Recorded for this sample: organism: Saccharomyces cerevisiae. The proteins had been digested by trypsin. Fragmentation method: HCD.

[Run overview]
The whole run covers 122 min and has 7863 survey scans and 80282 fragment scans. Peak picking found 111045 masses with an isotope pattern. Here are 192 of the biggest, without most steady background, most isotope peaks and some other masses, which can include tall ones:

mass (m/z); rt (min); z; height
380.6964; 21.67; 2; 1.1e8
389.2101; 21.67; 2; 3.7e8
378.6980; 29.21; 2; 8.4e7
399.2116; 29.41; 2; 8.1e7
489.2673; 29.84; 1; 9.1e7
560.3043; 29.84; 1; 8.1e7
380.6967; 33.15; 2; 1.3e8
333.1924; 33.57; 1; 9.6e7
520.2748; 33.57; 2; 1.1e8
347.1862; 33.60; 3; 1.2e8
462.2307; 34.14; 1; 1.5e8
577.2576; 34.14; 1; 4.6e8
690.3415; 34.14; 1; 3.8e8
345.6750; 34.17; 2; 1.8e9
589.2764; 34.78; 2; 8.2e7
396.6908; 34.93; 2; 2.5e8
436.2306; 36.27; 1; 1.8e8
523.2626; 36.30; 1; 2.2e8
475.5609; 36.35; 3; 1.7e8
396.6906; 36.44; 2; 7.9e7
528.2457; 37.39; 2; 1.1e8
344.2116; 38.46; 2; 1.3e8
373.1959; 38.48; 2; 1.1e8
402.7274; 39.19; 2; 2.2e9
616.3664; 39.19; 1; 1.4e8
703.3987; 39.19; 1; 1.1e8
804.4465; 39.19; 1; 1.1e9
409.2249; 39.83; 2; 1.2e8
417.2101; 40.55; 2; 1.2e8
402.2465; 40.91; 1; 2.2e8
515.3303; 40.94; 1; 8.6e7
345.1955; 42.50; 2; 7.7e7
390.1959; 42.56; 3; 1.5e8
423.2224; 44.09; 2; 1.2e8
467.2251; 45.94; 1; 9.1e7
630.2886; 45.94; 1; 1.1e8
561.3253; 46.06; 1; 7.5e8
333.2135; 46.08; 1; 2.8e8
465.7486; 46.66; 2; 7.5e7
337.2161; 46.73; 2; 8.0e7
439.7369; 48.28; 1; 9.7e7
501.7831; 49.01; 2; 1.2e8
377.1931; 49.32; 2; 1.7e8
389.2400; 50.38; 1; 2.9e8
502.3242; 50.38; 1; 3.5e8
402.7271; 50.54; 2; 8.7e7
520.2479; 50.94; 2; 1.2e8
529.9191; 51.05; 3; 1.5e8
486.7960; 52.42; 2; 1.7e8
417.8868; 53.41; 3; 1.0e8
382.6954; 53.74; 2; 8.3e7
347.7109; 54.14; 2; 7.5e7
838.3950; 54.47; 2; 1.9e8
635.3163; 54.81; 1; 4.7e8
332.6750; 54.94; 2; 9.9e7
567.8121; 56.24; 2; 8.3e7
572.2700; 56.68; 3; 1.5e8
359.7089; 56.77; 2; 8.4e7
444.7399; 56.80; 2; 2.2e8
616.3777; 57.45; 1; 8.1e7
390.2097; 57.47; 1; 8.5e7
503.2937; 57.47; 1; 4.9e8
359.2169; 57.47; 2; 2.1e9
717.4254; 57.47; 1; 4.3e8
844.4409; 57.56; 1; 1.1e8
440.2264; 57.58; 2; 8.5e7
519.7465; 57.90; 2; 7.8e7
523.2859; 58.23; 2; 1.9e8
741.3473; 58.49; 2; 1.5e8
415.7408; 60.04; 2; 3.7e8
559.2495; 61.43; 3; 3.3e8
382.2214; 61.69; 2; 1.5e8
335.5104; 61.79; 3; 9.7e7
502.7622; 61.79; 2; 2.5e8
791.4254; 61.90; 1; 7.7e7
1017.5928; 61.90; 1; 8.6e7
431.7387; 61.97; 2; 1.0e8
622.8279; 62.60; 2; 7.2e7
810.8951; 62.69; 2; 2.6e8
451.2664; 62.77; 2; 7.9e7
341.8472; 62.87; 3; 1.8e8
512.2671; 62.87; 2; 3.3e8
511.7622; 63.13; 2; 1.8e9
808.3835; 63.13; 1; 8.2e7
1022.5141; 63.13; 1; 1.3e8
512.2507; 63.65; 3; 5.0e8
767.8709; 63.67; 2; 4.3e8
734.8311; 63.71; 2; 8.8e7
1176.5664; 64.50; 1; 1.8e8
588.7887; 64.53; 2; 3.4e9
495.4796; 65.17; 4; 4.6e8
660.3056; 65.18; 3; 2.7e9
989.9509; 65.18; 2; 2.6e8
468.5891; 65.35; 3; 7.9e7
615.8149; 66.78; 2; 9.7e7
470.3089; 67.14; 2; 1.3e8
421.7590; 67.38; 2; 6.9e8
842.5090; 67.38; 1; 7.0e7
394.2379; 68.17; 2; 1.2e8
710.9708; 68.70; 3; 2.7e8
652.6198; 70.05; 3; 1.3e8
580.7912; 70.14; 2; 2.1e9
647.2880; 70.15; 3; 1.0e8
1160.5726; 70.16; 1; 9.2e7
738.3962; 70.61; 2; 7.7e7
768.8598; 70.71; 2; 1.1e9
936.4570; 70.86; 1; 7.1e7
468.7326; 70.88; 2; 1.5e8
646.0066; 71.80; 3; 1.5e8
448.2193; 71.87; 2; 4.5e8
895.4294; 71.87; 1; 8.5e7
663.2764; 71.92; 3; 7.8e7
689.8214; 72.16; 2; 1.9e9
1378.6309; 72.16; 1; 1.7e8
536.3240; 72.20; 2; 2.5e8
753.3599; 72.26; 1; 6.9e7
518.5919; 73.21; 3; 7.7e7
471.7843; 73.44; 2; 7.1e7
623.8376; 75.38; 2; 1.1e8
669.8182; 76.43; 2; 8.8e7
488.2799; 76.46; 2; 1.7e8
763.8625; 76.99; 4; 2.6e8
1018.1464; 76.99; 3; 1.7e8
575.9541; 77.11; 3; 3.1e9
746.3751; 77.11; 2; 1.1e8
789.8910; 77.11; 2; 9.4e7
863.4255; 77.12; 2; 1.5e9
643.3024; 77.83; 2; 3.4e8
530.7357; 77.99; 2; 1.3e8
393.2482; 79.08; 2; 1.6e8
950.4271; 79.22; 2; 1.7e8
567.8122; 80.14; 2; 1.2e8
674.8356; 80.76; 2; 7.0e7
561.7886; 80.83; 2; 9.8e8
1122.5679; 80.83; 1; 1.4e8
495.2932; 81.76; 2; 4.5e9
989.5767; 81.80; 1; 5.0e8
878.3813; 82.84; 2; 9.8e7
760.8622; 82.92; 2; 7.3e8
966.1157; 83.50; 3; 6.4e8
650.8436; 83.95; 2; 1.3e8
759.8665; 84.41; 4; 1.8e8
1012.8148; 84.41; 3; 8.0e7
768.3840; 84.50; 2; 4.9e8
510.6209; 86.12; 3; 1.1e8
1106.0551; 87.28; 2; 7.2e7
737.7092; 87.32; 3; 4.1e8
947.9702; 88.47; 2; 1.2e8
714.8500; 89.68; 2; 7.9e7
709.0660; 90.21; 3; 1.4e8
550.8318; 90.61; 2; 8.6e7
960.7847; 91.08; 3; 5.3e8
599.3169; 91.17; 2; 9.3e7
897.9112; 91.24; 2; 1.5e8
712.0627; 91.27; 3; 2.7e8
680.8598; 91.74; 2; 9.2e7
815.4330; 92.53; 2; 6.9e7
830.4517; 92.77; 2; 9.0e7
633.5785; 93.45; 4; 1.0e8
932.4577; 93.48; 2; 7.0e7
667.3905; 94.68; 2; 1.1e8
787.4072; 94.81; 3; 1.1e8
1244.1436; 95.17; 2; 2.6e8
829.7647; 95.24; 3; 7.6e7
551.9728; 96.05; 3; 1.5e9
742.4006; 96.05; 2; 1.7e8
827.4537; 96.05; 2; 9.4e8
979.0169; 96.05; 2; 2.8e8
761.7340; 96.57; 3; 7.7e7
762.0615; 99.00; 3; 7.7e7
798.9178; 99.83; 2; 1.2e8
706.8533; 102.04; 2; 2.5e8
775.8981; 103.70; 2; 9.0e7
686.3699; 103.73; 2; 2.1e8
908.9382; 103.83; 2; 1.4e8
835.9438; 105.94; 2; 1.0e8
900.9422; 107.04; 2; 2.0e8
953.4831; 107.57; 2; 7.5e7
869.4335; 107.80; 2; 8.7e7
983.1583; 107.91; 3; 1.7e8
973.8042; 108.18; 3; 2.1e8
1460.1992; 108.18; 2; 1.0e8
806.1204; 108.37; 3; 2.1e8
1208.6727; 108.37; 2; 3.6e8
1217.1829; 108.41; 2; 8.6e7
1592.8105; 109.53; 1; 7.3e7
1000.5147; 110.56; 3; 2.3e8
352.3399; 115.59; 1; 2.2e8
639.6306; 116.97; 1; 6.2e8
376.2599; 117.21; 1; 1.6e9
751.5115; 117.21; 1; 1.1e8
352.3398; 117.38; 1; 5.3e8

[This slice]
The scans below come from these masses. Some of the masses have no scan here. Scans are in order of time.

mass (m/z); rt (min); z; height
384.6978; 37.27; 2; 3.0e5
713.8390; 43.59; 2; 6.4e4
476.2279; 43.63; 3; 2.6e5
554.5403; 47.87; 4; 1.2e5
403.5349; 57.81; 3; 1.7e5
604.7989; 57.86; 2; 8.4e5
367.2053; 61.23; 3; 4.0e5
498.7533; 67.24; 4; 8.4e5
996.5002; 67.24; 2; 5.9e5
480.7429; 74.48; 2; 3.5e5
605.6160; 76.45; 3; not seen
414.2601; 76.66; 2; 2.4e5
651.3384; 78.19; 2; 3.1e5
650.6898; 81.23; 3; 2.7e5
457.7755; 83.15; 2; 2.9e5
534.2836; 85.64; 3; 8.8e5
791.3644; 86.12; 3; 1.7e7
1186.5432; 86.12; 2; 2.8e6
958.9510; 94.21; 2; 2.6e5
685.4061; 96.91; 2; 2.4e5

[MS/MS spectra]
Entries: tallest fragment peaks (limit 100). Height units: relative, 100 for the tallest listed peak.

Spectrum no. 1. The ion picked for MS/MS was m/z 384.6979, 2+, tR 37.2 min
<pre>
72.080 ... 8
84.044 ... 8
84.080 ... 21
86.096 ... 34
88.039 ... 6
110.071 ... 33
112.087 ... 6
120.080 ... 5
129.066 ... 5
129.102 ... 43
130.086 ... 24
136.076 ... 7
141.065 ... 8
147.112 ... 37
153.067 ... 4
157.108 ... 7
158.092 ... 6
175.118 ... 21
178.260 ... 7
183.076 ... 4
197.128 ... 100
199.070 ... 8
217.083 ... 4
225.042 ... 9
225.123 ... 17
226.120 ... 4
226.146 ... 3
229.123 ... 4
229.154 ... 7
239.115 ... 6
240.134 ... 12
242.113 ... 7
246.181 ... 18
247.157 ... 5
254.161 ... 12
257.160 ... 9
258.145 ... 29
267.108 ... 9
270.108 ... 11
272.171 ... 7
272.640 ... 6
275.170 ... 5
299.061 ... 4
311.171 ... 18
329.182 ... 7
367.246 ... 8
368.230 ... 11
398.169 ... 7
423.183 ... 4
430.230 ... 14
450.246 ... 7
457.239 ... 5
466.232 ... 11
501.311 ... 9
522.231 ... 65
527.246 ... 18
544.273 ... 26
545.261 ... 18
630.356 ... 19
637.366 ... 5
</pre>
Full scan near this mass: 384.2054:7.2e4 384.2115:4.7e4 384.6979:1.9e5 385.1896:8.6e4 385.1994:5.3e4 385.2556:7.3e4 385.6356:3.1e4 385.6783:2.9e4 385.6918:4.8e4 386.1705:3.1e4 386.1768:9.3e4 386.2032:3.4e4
Best hit: unknown

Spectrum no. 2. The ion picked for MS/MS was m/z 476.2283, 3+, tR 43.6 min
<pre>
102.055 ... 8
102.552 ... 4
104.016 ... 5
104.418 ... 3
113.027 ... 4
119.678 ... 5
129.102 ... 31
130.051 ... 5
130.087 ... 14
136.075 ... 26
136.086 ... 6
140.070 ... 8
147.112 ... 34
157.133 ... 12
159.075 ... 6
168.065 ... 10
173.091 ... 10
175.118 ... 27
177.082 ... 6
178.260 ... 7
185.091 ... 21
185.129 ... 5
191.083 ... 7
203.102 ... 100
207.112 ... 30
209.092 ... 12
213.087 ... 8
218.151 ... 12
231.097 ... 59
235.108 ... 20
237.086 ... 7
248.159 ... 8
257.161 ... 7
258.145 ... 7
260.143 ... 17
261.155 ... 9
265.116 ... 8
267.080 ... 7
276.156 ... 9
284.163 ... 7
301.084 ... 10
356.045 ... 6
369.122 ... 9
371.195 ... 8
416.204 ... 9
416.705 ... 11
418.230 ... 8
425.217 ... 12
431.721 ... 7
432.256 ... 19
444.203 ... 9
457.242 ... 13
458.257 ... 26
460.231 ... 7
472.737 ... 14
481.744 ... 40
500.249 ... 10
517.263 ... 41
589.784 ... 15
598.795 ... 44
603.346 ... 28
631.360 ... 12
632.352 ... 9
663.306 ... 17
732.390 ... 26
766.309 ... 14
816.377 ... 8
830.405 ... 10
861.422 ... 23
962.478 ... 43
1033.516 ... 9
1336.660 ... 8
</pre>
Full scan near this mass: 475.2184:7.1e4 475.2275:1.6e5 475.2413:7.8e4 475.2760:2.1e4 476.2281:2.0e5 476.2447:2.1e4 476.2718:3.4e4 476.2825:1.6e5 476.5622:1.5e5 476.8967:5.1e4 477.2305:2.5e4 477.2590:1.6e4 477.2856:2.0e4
Best hit: TEYATEEGKEAAK
Probability correct: 99%
Ions assigned: 102.055 = immonium E | 129.102 = y1-18 | 130.087 = y1-17 | 136.075 = immonium Y | 147.112 = y1 | 173.091 = AT internal | 203.102 = a2 | 207.112 = YA-28 internal | 213.087 = b2-18 | 218.151 = y2 | 231.097 = b2 | 235.108 = YA internal | 258.145 = KE internal | 418.230 = y4 | 472.737 = y9-18^2+ | 481.744 = y9^2+ | 517.263 = y10^2+ | 589.784 = y11-18^2+ | 598.795 = y11^2+ | 603.346 = y6 | 663.306 = y12^2+ | 732.390 = y7 | 861.422 = y8 | 962.478 = y9 | 1033.516 = y10

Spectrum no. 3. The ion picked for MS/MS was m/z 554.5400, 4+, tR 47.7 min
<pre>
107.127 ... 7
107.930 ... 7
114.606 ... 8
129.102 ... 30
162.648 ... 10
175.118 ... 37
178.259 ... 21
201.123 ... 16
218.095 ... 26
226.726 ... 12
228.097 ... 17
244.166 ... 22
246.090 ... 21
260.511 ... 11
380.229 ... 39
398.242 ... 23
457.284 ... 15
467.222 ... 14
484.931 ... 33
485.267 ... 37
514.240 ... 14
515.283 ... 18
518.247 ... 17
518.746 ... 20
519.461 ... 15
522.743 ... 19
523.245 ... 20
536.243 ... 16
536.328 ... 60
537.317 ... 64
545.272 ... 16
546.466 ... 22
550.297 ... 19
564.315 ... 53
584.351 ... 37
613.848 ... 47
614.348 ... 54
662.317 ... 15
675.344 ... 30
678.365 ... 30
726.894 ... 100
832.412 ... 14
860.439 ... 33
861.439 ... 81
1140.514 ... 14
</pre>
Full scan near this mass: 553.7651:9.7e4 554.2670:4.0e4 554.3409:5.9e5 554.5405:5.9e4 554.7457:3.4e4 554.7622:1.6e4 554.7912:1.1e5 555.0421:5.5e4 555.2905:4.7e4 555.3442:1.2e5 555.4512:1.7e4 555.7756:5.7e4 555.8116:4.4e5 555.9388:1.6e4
Best hit: AKDTVM(+15.99)TPEVGEQTKPKPSR
Probability correct: 90%
Ions assigned: 175.118 = y1 | 398.242 = y7-18^2+ | 484.931 = y13^3+ | 485.267 = y13^3+ isotope | 515.283 = b5 | 564.315 = y10^2+ | 584.351 = y5 | 613.848 = y11^2+ | 614.348 = y11^2+ isotope | 662.317 = b6 | 678.365 = y12^2+ | 726.894 = y13^2+

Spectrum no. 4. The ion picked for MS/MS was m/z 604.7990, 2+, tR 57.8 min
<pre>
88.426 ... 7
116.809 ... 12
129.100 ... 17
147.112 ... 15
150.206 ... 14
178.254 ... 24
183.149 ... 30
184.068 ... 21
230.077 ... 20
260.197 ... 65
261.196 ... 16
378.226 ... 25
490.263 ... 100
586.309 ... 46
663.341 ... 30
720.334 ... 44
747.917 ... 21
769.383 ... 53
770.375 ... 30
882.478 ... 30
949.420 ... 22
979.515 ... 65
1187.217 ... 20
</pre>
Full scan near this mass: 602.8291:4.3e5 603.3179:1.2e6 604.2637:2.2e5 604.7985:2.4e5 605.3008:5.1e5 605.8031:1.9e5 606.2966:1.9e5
Best hit: NDPLGAHEDIK
Probability correct: 99%
Ions assigned: 147.112 = y1 | 230.077 = b2 | 260.197 = y2 | 490.263 = y9^2+ | 769.383 = y7 | 979.515 = y9

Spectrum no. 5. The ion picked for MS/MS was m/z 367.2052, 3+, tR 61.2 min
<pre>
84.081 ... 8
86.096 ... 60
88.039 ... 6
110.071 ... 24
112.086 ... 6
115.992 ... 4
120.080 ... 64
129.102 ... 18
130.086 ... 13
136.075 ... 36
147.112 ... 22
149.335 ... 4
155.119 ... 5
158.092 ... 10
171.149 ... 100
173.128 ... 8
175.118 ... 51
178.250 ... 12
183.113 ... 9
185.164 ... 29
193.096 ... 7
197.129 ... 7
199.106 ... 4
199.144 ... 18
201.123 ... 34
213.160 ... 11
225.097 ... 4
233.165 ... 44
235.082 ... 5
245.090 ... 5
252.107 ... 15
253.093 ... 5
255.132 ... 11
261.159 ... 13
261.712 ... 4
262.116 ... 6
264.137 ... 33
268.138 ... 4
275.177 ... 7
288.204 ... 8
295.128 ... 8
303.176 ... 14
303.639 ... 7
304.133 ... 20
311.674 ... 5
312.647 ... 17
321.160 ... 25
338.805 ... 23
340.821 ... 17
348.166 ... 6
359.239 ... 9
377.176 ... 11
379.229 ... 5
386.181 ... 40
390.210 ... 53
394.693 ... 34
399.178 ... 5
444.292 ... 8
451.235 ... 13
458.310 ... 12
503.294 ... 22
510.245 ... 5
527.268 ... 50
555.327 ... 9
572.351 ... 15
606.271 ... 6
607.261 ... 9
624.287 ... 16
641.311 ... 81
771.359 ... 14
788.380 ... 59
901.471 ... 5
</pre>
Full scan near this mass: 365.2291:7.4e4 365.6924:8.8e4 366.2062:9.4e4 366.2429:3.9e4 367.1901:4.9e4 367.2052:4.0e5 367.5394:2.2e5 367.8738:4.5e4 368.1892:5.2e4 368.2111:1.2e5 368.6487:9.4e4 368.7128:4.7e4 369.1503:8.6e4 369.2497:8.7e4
Best hit: VVLFNHSQR
Probability correct: 99%
Ions assigned: 86.096 = immonium L/I | 110.071 = immonium H | 112.086 = immonium R-17 | 120.080 = immonium F | 158.092 = y1-17 | 171.149 = a2 | 175.118 = y1 | 185.164 = VL-28 internal | 199.144 = b2 | 213.160 = VL internal | 225.097 = HS internal | 233.165 = LF-28 internal | 252.107 = NH internal | 255.132 = y4-18^2+ | 261.159 = LF internal | 264.137 = y4^2+ | 303.176 = y2 | 312.647 = y5-17^2+ | 321.160 = y5^2+ | 386.181 = y6-17^2+ | 390.210 = y3 | 394.693 = y6^2+ | 399.178 = FNH internal | 451.235 = y7^2+ | 510.245 = y4-17 | 527.268 = y4 | 555.327 = b5-18 | 624.287 = y5-17 | 641.311 = y5 | 771.359 = y6-17 | 788.380 = y6 | 901.471 = y7

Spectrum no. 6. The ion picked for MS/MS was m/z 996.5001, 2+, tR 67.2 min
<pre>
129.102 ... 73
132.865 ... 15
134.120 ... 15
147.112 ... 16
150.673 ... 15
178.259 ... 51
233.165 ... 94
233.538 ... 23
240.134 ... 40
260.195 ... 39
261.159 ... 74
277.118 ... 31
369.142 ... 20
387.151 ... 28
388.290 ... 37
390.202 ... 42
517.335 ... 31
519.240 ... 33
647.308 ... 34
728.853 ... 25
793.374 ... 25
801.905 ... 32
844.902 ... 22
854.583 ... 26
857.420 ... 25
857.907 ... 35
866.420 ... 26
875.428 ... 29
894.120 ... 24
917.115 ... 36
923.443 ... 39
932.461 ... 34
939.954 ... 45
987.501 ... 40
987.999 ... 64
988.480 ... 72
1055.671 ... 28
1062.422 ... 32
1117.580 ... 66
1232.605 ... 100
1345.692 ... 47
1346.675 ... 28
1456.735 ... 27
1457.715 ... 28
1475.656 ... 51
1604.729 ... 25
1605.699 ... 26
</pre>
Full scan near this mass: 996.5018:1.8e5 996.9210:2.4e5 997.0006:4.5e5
Best hit: LFEEQLDKNNEDEKLK
Probability correct: 99%
Ions assigned: 129.102 = y1-18 | 147.112 = y1 | 233.165 = a2 | 260.195 = y2 | 261.159 = b2 | 277.118 = FE internal | 369.142 = EEQ-18 internal | 387.151 = EEQ internal | 388.290 = y3 | 390.202 = b3 | 517.335 = y4 | 519.240 = b4 | 647.308 = b5 | 801.905 = y13^2+ | 857.907 = b14-18^2+ | 866.420 = y14^2+ | 923.443 = b15^2+ | 939.954 = y15^2+ | 987.501 = prec-18^2+ | 987.999 = prec-18^2+ isotope | 1117.580 = y9 | 1232.605 = y10 | 1345.692 = y11 | 1456.735 = y12-17 | 1475.656 = b12

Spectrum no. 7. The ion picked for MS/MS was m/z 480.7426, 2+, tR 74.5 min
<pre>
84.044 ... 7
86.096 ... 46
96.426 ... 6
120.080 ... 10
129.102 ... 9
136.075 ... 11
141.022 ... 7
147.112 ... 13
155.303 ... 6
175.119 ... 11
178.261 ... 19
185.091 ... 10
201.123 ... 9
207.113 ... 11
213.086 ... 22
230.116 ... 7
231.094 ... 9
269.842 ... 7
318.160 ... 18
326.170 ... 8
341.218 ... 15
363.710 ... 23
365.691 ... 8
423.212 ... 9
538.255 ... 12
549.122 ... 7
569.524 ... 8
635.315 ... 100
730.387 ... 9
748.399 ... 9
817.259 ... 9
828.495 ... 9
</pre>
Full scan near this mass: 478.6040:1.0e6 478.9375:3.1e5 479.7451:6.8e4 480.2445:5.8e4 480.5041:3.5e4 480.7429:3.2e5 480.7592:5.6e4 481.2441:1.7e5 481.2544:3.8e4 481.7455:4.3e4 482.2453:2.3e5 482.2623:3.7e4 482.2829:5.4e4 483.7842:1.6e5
Best hit: DPIPFSER
Probability correct: 95%
Ions assigned: 84.044 = immonium E-18 | 86.096 = immonium L/I | 120.080 = immonium F | 175.119 = y1 | 185.091 = a2 | 213.086 = b2 | 318.160 = y5^2+ | 326.170 = b3 | 538.255 = y4 | 635.315 = y5 | 730.387 = y6-18 | 748.399 = y6

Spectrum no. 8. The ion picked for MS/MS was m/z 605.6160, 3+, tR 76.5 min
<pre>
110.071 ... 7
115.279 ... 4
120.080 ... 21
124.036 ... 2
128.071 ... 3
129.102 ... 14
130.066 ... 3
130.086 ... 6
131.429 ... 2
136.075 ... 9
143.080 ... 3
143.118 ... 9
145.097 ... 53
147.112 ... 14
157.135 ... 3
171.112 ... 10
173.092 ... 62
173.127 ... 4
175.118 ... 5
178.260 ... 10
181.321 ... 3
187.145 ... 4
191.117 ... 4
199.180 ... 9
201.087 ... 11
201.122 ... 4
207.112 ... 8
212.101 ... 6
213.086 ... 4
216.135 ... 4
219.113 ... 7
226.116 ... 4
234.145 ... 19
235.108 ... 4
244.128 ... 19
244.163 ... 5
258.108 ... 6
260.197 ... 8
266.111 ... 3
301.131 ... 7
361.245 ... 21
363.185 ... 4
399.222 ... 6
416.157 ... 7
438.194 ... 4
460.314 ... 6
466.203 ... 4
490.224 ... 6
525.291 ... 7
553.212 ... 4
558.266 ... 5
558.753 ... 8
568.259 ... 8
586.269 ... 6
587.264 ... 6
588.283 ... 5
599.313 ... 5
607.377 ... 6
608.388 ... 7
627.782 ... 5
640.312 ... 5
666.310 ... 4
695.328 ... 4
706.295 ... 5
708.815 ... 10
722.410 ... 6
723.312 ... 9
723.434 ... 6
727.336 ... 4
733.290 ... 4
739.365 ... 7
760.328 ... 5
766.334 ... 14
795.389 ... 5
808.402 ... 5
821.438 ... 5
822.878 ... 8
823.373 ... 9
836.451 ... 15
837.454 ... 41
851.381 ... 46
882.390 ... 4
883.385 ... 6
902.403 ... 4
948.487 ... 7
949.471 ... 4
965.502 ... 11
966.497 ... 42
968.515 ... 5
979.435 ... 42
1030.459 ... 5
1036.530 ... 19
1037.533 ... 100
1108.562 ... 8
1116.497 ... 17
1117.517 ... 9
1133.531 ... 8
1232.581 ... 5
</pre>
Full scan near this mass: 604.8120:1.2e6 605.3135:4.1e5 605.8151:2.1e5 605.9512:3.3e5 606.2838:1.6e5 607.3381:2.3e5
Best hit: IGLDYHHPDFEQESK
Probability correct: 99%
Ions assigned: 110.071 = immonium H | 120.080 = immonium F | 129.102 = y1-18 | 130.086 = y1-17 | 136.075 = immonium Y | 143.118 = a2 | 147.112 = y1 | 171.112 = b2 | 173.092 = y3-18^2+ | 216.135 = y2-18 | 234.145 = y2 | 363.185 = y3 | 399.222 = b4 | 416.157 = DYH internal | 490.224 = y8^2+ | 553.212 = DYHH internal | 558.753 = y9^2+ | 708.815 = y11^2+ | 766.334 = y12^2+ | 822.878 = y13^2+ | 823.373 = y13^2+ isotope | 851.381 = y14^2+ | 882.390 = y7 | 979.435 = y8 | 1030.459 = b9-18 | 1116.497 = y9

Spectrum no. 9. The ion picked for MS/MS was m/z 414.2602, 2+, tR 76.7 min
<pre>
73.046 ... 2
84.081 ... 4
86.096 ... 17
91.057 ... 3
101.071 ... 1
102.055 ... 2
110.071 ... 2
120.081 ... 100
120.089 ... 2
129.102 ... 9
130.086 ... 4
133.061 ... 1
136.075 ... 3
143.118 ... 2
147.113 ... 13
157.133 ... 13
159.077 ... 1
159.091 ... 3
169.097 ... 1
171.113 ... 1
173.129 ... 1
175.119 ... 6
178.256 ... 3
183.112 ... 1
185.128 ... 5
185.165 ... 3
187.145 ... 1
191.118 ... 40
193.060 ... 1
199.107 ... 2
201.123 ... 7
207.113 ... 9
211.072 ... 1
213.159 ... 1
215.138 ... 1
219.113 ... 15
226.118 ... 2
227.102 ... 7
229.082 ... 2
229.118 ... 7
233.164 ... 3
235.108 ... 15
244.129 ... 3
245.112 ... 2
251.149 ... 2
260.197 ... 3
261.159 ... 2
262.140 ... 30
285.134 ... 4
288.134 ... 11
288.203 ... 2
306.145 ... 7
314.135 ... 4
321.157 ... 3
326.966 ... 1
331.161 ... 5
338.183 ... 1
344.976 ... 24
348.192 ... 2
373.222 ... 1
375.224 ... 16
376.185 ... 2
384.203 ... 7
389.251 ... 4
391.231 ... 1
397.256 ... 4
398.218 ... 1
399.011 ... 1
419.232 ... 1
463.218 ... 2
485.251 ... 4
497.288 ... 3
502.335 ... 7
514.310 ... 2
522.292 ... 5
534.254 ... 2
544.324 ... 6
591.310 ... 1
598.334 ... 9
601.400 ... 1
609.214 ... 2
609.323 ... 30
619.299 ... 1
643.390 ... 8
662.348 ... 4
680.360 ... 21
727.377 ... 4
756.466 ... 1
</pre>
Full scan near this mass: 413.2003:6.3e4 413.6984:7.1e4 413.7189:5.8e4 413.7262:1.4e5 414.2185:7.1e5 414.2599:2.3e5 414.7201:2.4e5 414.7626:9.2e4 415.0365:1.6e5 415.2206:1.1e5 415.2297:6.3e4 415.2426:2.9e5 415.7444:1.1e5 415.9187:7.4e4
Best hit: ALVFHLK
Probability correct: 99%
Ions assigned: 84.081 = immonium K-17 | 86.096 = immonium L/I | 110.071 = immonium H | 120.081 = immonium F | 129.102 = y1-18 | 130.086 = y1-17 | 147.113 = y1 | 157.133 = a2 | 185.128 = b2 | 260.197 = y2 | 384.203 = VFH internal | 397.256 = y3 | 398.218 = FHL internal | 497.288 = LVFH internal | 544.324 = y4 | 643.390 = y5

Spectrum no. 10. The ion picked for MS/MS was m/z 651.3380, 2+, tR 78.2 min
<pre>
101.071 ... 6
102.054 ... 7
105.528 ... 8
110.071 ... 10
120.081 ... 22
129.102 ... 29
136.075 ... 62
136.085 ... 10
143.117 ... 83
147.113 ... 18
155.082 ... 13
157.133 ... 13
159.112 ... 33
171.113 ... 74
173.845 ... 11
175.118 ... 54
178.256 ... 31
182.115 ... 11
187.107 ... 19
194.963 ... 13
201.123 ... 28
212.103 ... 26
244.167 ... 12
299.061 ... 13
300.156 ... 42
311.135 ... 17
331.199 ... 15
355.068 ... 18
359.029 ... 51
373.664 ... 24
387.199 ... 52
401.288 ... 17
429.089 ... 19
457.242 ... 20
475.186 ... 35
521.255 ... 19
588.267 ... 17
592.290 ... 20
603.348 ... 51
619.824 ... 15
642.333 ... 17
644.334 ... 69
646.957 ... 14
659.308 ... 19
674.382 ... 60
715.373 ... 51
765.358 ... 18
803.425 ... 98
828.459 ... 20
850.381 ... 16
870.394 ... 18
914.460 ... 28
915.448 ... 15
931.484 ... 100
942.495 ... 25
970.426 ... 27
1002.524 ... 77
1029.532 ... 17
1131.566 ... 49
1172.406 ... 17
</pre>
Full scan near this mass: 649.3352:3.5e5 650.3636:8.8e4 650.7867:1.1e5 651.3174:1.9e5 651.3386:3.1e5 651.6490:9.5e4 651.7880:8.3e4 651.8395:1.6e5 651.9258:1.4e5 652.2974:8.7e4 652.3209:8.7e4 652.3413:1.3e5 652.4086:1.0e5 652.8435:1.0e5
Best hit: GIEAQEASDLIR
Probability correct: 99%
Ions assigned: 101.071 = immonium Q | 102.054 = immonium E | 143.117 = a2 | 171.113 = b2 | 175.118 = y1 | 300.156 = b3 | 401.288 = y3 | 457.242 = y8-18^2+ | 603.348 = y5 | 642.333 = prec-18^2+ | 674.382 = y6 | 803.425 = y7 | 914.460 = y8-17 | 931.484 = y8 | 1002.524 = y9 | 1131.566 = y10

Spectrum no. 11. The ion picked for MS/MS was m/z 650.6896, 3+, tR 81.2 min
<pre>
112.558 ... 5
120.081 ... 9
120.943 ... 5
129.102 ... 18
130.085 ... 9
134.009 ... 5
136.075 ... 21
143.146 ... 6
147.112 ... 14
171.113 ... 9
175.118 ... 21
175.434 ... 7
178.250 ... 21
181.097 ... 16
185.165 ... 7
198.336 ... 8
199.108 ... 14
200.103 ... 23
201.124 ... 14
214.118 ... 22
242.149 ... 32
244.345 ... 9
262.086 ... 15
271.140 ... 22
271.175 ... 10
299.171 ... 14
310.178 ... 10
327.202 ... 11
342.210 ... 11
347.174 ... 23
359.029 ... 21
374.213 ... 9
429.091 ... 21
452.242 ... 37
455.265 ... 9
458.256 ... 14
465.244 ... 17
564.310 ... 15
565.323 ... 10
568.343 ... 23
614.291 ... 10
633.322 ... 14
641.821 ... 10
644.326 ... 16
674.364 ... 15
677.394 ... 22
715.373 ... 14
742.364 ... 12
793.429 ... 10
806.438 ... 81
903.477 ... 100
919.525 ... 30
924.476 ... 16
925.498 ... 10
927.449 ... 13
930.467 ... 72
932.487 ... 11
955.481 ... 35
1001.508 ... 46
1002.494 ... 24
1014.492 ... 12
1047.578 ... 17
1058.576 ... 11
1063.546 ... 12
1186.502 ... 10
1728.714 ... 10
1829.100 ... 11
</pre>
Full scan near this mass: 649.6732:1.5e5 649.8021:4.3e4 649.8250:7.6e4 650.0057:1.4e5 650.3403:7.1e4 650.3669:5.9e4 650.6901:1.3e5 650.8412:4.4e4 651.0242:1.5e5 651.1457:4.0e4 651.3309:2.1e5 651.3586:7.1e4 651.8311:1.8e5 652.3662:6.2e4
Best hit: VVEHVLELQPSSTGVLDK
Probability correct: 90%
Ions assigned: 129.102 = y1-18 | 130.085 = y1-17 | 147.112 = y1 | 310.178 = b3-18 | 452.242 = y9^2+ | 465.244 = b4 | 564.310 = b5 | 677.394 = b6 | 806.438 = b7 | 903.477 = y9 | 919.525 = b8 | 1047.578 = b9

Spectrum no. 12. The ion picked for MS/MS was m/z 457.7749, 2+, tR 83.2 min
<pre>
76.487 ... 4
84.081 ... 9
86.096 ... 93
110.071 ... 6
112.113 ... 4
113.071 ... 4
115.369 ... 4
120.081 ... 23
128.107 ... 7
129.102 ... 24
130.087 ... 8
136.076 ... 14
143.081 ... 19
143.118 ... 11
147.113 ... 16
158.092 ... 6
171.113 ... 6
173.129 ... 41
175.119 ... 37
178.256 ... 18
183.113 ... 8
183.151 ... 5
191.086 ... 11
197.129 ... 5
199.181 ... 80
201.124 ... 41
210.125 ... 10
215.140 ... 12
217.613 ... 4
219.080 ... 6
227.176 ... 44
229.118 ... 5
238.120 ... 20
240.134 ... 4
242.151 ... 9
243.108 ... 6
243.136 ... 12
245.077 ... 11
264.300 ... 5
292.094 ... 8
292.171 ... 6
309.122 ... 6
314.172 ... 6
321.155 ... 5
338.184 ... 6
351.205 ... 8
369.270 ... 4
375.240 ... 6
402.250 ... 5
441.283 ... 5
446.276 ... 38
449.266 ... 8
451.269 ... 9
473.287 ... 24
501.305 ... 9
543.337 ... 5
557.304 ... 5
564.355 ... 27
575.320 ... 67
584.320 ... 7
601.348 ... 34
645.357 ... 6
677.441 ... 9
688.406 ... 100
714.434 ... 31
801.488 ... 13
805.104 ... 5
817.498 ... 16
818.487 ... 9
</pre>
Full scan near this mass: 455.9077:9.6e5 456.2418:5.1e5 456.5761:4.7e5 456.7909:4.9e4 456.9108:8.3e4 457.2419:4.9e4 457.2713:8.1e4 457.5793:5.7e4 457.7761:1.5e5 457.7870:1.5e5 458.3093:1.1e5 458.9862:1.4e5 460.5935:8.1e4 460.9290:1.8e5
Best hit: SLLQALNR
Probability correct: 98%
Ions assigned: 86.096 = immonium L/I | 158.092 = y1-17 | 173.129 = a2 | 175.119 = y1 | 183.113 = b2-18 | 201.124 = b2 | 402.250 = y3 | 449.266 = prec-17^2+ | 473.287 = y4 | 584.320 = y5-17 | 601.348 = y5 | 714.434 = y6

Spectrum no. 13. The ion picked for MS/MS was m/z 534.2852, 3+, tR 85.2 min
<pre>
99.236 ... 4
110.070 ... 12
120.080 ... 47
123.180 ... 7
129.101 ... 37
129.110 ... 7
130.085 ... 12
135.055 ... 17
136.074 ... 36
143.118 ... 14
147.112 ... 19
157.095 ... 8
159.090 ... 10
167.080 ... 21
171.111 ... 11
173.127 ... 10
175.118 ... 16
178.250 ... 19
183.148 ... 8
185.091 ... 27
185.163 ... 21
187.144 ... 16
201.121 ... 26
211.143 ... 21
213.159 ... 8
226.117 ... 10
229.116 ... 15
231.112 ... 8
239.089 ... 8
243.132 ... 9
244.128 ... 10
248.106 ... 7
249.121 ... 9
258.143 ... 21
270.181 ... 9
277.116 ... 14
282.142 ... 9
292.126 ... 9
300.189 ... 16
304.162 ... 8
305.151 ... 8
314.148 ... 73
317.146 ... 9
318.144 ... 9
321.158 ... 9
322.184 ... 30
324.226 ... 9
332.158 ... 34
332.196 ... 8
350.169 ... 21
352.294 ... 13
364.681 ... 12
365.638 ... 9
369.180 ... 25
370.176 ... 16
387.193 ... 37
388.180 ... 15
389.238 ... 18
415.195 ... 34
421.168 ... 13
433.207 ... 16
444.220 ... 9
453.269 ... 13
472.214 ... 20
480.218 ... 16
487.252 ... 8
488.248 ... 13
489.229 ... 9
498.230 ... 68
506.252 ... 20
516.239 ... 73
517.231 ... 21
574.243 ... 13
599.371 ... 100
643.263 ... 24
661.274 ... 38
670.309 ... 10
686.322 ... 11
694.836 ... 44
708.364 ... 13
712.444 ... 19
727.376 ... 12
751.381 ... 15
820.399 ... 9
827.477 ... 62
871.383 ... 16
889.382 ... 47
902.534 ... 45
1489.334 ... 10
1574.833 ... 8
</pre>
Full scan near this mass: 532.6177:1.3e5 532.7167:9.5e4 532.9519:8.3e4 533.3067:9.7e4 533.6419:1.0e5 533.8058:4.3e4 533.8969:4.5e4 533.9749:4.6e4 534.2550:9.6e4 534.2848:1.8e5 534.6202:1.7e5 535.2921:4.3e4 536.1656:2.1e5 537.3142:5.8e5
Best hit: DKSGEGSIDLPIIEK
Probability correct: 99%
Ions assigned: 129.101 = y1-18 | 130.085 = y1-17 | 147.112 = y1 | 226.117 = b2-18 | 244.128 = b2 | 258.143 = y2-18 | 300.189 = y5^2+ | 324.226 = LPI internal | 388.180 = b4 | 389.238 = y3 | 453.269 = PIIE internal | 574.243 = b6 | 599.371 = y5 | 643.263 = b7-18 | 661.274 = b7 | 827.477 = y7 | 889.382 = b9

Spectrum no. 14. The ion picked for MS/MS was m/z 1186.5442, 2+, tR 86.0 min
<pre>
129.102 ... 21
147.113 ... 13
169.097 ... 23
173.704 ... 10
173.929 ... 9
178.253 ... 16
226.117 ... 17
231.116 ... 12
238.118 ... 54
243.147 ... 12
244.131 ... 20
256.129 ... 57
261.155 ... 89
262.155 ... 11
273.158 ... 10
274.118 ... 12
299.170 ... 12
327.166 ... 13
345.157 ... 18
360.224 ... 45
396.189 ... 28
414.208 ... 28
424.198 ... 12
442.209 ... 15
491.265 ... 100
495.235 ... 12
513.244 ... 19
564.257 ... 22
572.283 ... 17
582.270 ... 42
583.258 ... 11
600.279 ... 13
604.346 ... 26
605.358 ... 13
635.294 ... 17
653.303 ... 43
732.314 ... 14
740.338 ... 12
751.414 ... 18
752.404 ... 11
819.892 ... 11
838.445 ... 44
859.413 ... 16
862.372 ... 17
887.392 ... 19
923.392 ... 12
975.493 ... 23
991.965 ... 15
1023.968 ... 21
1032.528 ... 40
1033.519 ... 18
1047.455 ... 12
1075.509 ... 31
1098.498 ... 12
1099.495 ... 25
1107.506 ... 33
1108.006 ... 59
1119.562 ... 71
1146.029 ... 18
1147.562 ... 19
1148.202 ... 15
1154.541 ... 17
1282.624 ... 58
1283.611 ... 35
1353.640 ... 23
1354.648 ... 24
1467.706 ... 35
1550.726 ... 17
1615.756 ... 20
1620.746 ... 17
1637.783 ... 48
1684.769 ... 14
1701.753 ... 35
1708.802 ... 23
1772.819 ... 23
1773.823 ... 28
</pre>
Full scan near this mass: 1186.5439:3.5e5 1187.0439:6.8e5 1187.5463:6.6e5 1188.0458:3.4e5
Best hit: GTPASWASM(+15.99)NAYSGHSFIMVNK
Probability correct: 99%
Ions assigned: 129.102 = y1-18 | 147.113 = y1 | 169.097 = PA internal | 231.116 = MV internal | 238.118 = b3-18 | 243.147 = y2-18 | 244.131 = y2-17 | 256.129 = b3 | 261.155 = y2 | 274.118 = SW internal | 299.170 = a4 | 327.166 = b4 | 345.157 = ASW internal | 360.224 = y3 | 396.189 = b5-18 | 442.209 = PASW internal | 491.265 = y4 | 513.244 = PASWA internal | 572.283 = a6 | 582.270 = b6-18 | 600.279 = b6 | 604.346 = y5 | 653.303 = b7-18 | 740.338 = b8-18 | 751.414 = y6 | 838.445 = y7 | 1032.528 = y9 | 1047.455 = b20-18^2+ | 1075.509 = y20-64^2+ | 1098.498 = y20-18^2+ | 1107.506 = y20^2+ | 1108.006 = y20^2+ isotope | 1119.562 = y10 | 1154.541 = prec-64^2+ | 1282.624 = y11 | 1467.706 = y13 | 1637.783 = y15-64 | 1701.753 = y15 | 1708.802 = y16-64 | 1772.819 = y16 | 1773.823 = y16 isotope

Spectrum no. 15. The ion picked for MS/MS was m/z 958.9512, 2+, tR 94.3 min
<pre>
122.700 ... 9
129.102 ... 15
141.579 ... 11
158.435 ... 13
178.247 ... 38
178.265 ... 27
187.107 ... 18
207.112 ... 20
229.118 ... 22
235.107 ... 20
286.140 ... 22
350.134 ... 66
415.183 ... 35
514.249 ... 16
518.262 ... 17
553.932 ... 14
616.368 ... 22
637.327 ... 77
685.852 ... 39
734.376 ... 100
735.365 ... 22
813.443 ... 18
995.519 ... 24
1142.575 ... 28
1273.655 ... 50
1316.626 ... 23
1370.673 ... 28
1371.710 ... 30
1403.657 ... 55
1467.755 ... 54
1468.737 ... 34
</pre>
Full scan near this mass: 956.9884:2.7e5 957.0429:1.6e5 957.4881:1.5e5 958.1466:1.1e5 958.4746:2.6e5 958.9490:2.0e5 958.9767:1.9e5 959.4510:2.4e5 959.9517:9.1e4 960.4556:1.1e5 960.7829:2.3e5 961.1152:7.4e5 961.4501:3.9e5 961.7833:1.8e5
Best hit: ADVEVSC[+71.0371]FSYEGIDAIK
Probability correct: 90%
Ions assigned: 129.102 = y1-18 | 286.140 = b3 | 350.134 = YEG internal | 415.183 = b4 | 514.249 = b5 | 616.368 = y6 | 1142.575 = y10 | 1316.626 = y11 | 1403.657 = y12

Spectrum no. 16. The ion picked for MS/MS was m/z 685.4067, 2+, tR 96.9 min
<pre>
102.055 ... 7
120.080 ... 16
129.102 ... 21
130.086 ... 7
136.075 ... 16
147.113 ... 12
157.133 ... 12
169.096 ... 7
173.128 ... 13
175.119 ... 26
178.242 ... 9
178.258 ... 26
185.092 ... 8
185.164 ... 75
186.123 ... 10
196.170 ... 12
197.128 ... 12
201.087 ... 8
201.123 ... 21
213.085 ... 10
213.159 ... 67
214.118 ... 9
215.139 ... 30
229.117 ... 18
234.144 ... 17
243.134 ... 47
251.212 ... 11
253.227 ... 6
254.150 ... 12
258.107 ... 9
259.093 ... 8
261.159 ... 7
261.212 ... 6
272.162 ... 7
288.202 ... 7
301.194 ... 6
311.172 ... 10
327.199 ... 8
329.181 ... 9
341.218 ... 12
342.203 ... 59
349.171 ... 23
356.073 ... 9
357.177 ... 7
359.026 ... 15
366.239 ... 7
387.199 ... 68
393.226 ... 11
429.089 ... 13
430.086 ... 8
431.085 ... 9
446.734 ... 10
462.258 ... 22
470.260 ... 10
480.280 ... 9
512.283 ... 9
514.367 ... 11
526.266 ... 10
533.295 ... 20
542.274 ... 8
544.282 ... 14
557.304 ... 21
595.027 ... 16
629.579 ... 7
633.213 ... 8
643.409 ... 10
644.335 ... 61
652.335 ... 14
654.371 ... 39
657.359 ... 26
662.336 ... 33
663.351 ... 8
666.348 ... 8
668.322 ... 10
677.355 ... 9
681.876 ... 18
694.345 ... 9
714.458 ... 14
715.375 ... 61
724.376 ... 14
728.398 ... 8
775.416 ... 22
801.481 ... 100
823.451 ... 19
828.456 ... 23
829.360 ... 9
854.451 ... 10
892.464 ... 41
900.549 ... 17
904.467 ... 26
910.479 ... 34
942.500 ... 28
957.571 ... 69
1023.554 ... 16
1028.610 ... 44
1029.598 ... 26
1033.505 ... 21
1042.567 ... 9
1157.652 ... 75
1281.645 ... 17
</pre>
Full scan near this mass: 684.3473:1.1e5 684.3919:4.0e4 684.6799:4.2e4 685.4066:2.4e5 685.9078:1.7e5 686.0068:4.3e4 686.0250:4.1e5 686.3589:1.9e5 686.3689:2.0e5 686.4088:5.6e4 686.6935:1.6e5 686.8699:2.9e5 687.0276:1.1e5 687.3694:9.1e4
Best hit: LVEAGVSAELLLR
Probability correct: 99%
Ions assigned: 102.055 = immonium E | 175.119 = y1 | 185.164 = a2 | 213.159 = b2 | 258.107 = EAG internal | 288.202 = y2 | 342.203 = b3 | 357.177 = VEAG internal | 470.260 = b5 | 514.367 = y4 | 643.409 = y5 | 801.481 = y7 | 900.549 = y8 | 957.571 = y9 | 1028.610 = y10 | 1157.652 = y11

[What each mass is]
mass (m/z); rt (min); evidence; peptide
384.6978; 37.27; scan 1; not assigned
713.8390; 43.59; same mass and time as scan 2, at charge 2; TEYATEEGKEAAK
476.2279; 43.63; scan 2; TEYATEEGKEAAK
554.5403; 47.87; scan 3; AKDTVM(+15.99)TPEVGEQTKPKPSR
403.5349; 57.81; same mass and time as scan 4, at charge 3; NDPLGAHEDIK
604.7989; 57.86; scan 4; NDPLGAHEDIK
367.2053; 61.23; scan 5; VVLFNHSQR
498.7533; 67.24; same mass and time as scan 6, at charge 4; LFEEQLDKNNEDEKLK
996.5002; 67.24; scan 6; LFEEQLDKNNEDEKLK
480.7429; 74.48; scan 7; DPIPFSER
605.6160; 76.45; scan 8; IGLDYHHPDFEQESK
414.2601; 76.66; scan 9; ALVFHLK
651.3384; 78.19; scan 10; GIEAQEASDLIR
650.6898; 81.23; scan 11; VVEHVLELQPSSTGVLDK
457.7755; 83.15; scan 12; SLLQALNR
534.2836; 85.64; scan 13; DKSGEGSIDLPIIEK
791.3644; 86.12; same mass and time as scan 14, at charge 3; GTPASWASM(+15.99)NAYSGHSFIMVNK
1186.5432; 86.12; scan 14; GTPASWASM(+15.99)NAYSGHSFIMVNK
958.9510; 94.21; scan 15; ADVEVSC[+71.0371]FSYEGIDAIK
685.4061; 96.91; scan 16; LVEAGVSAELLLR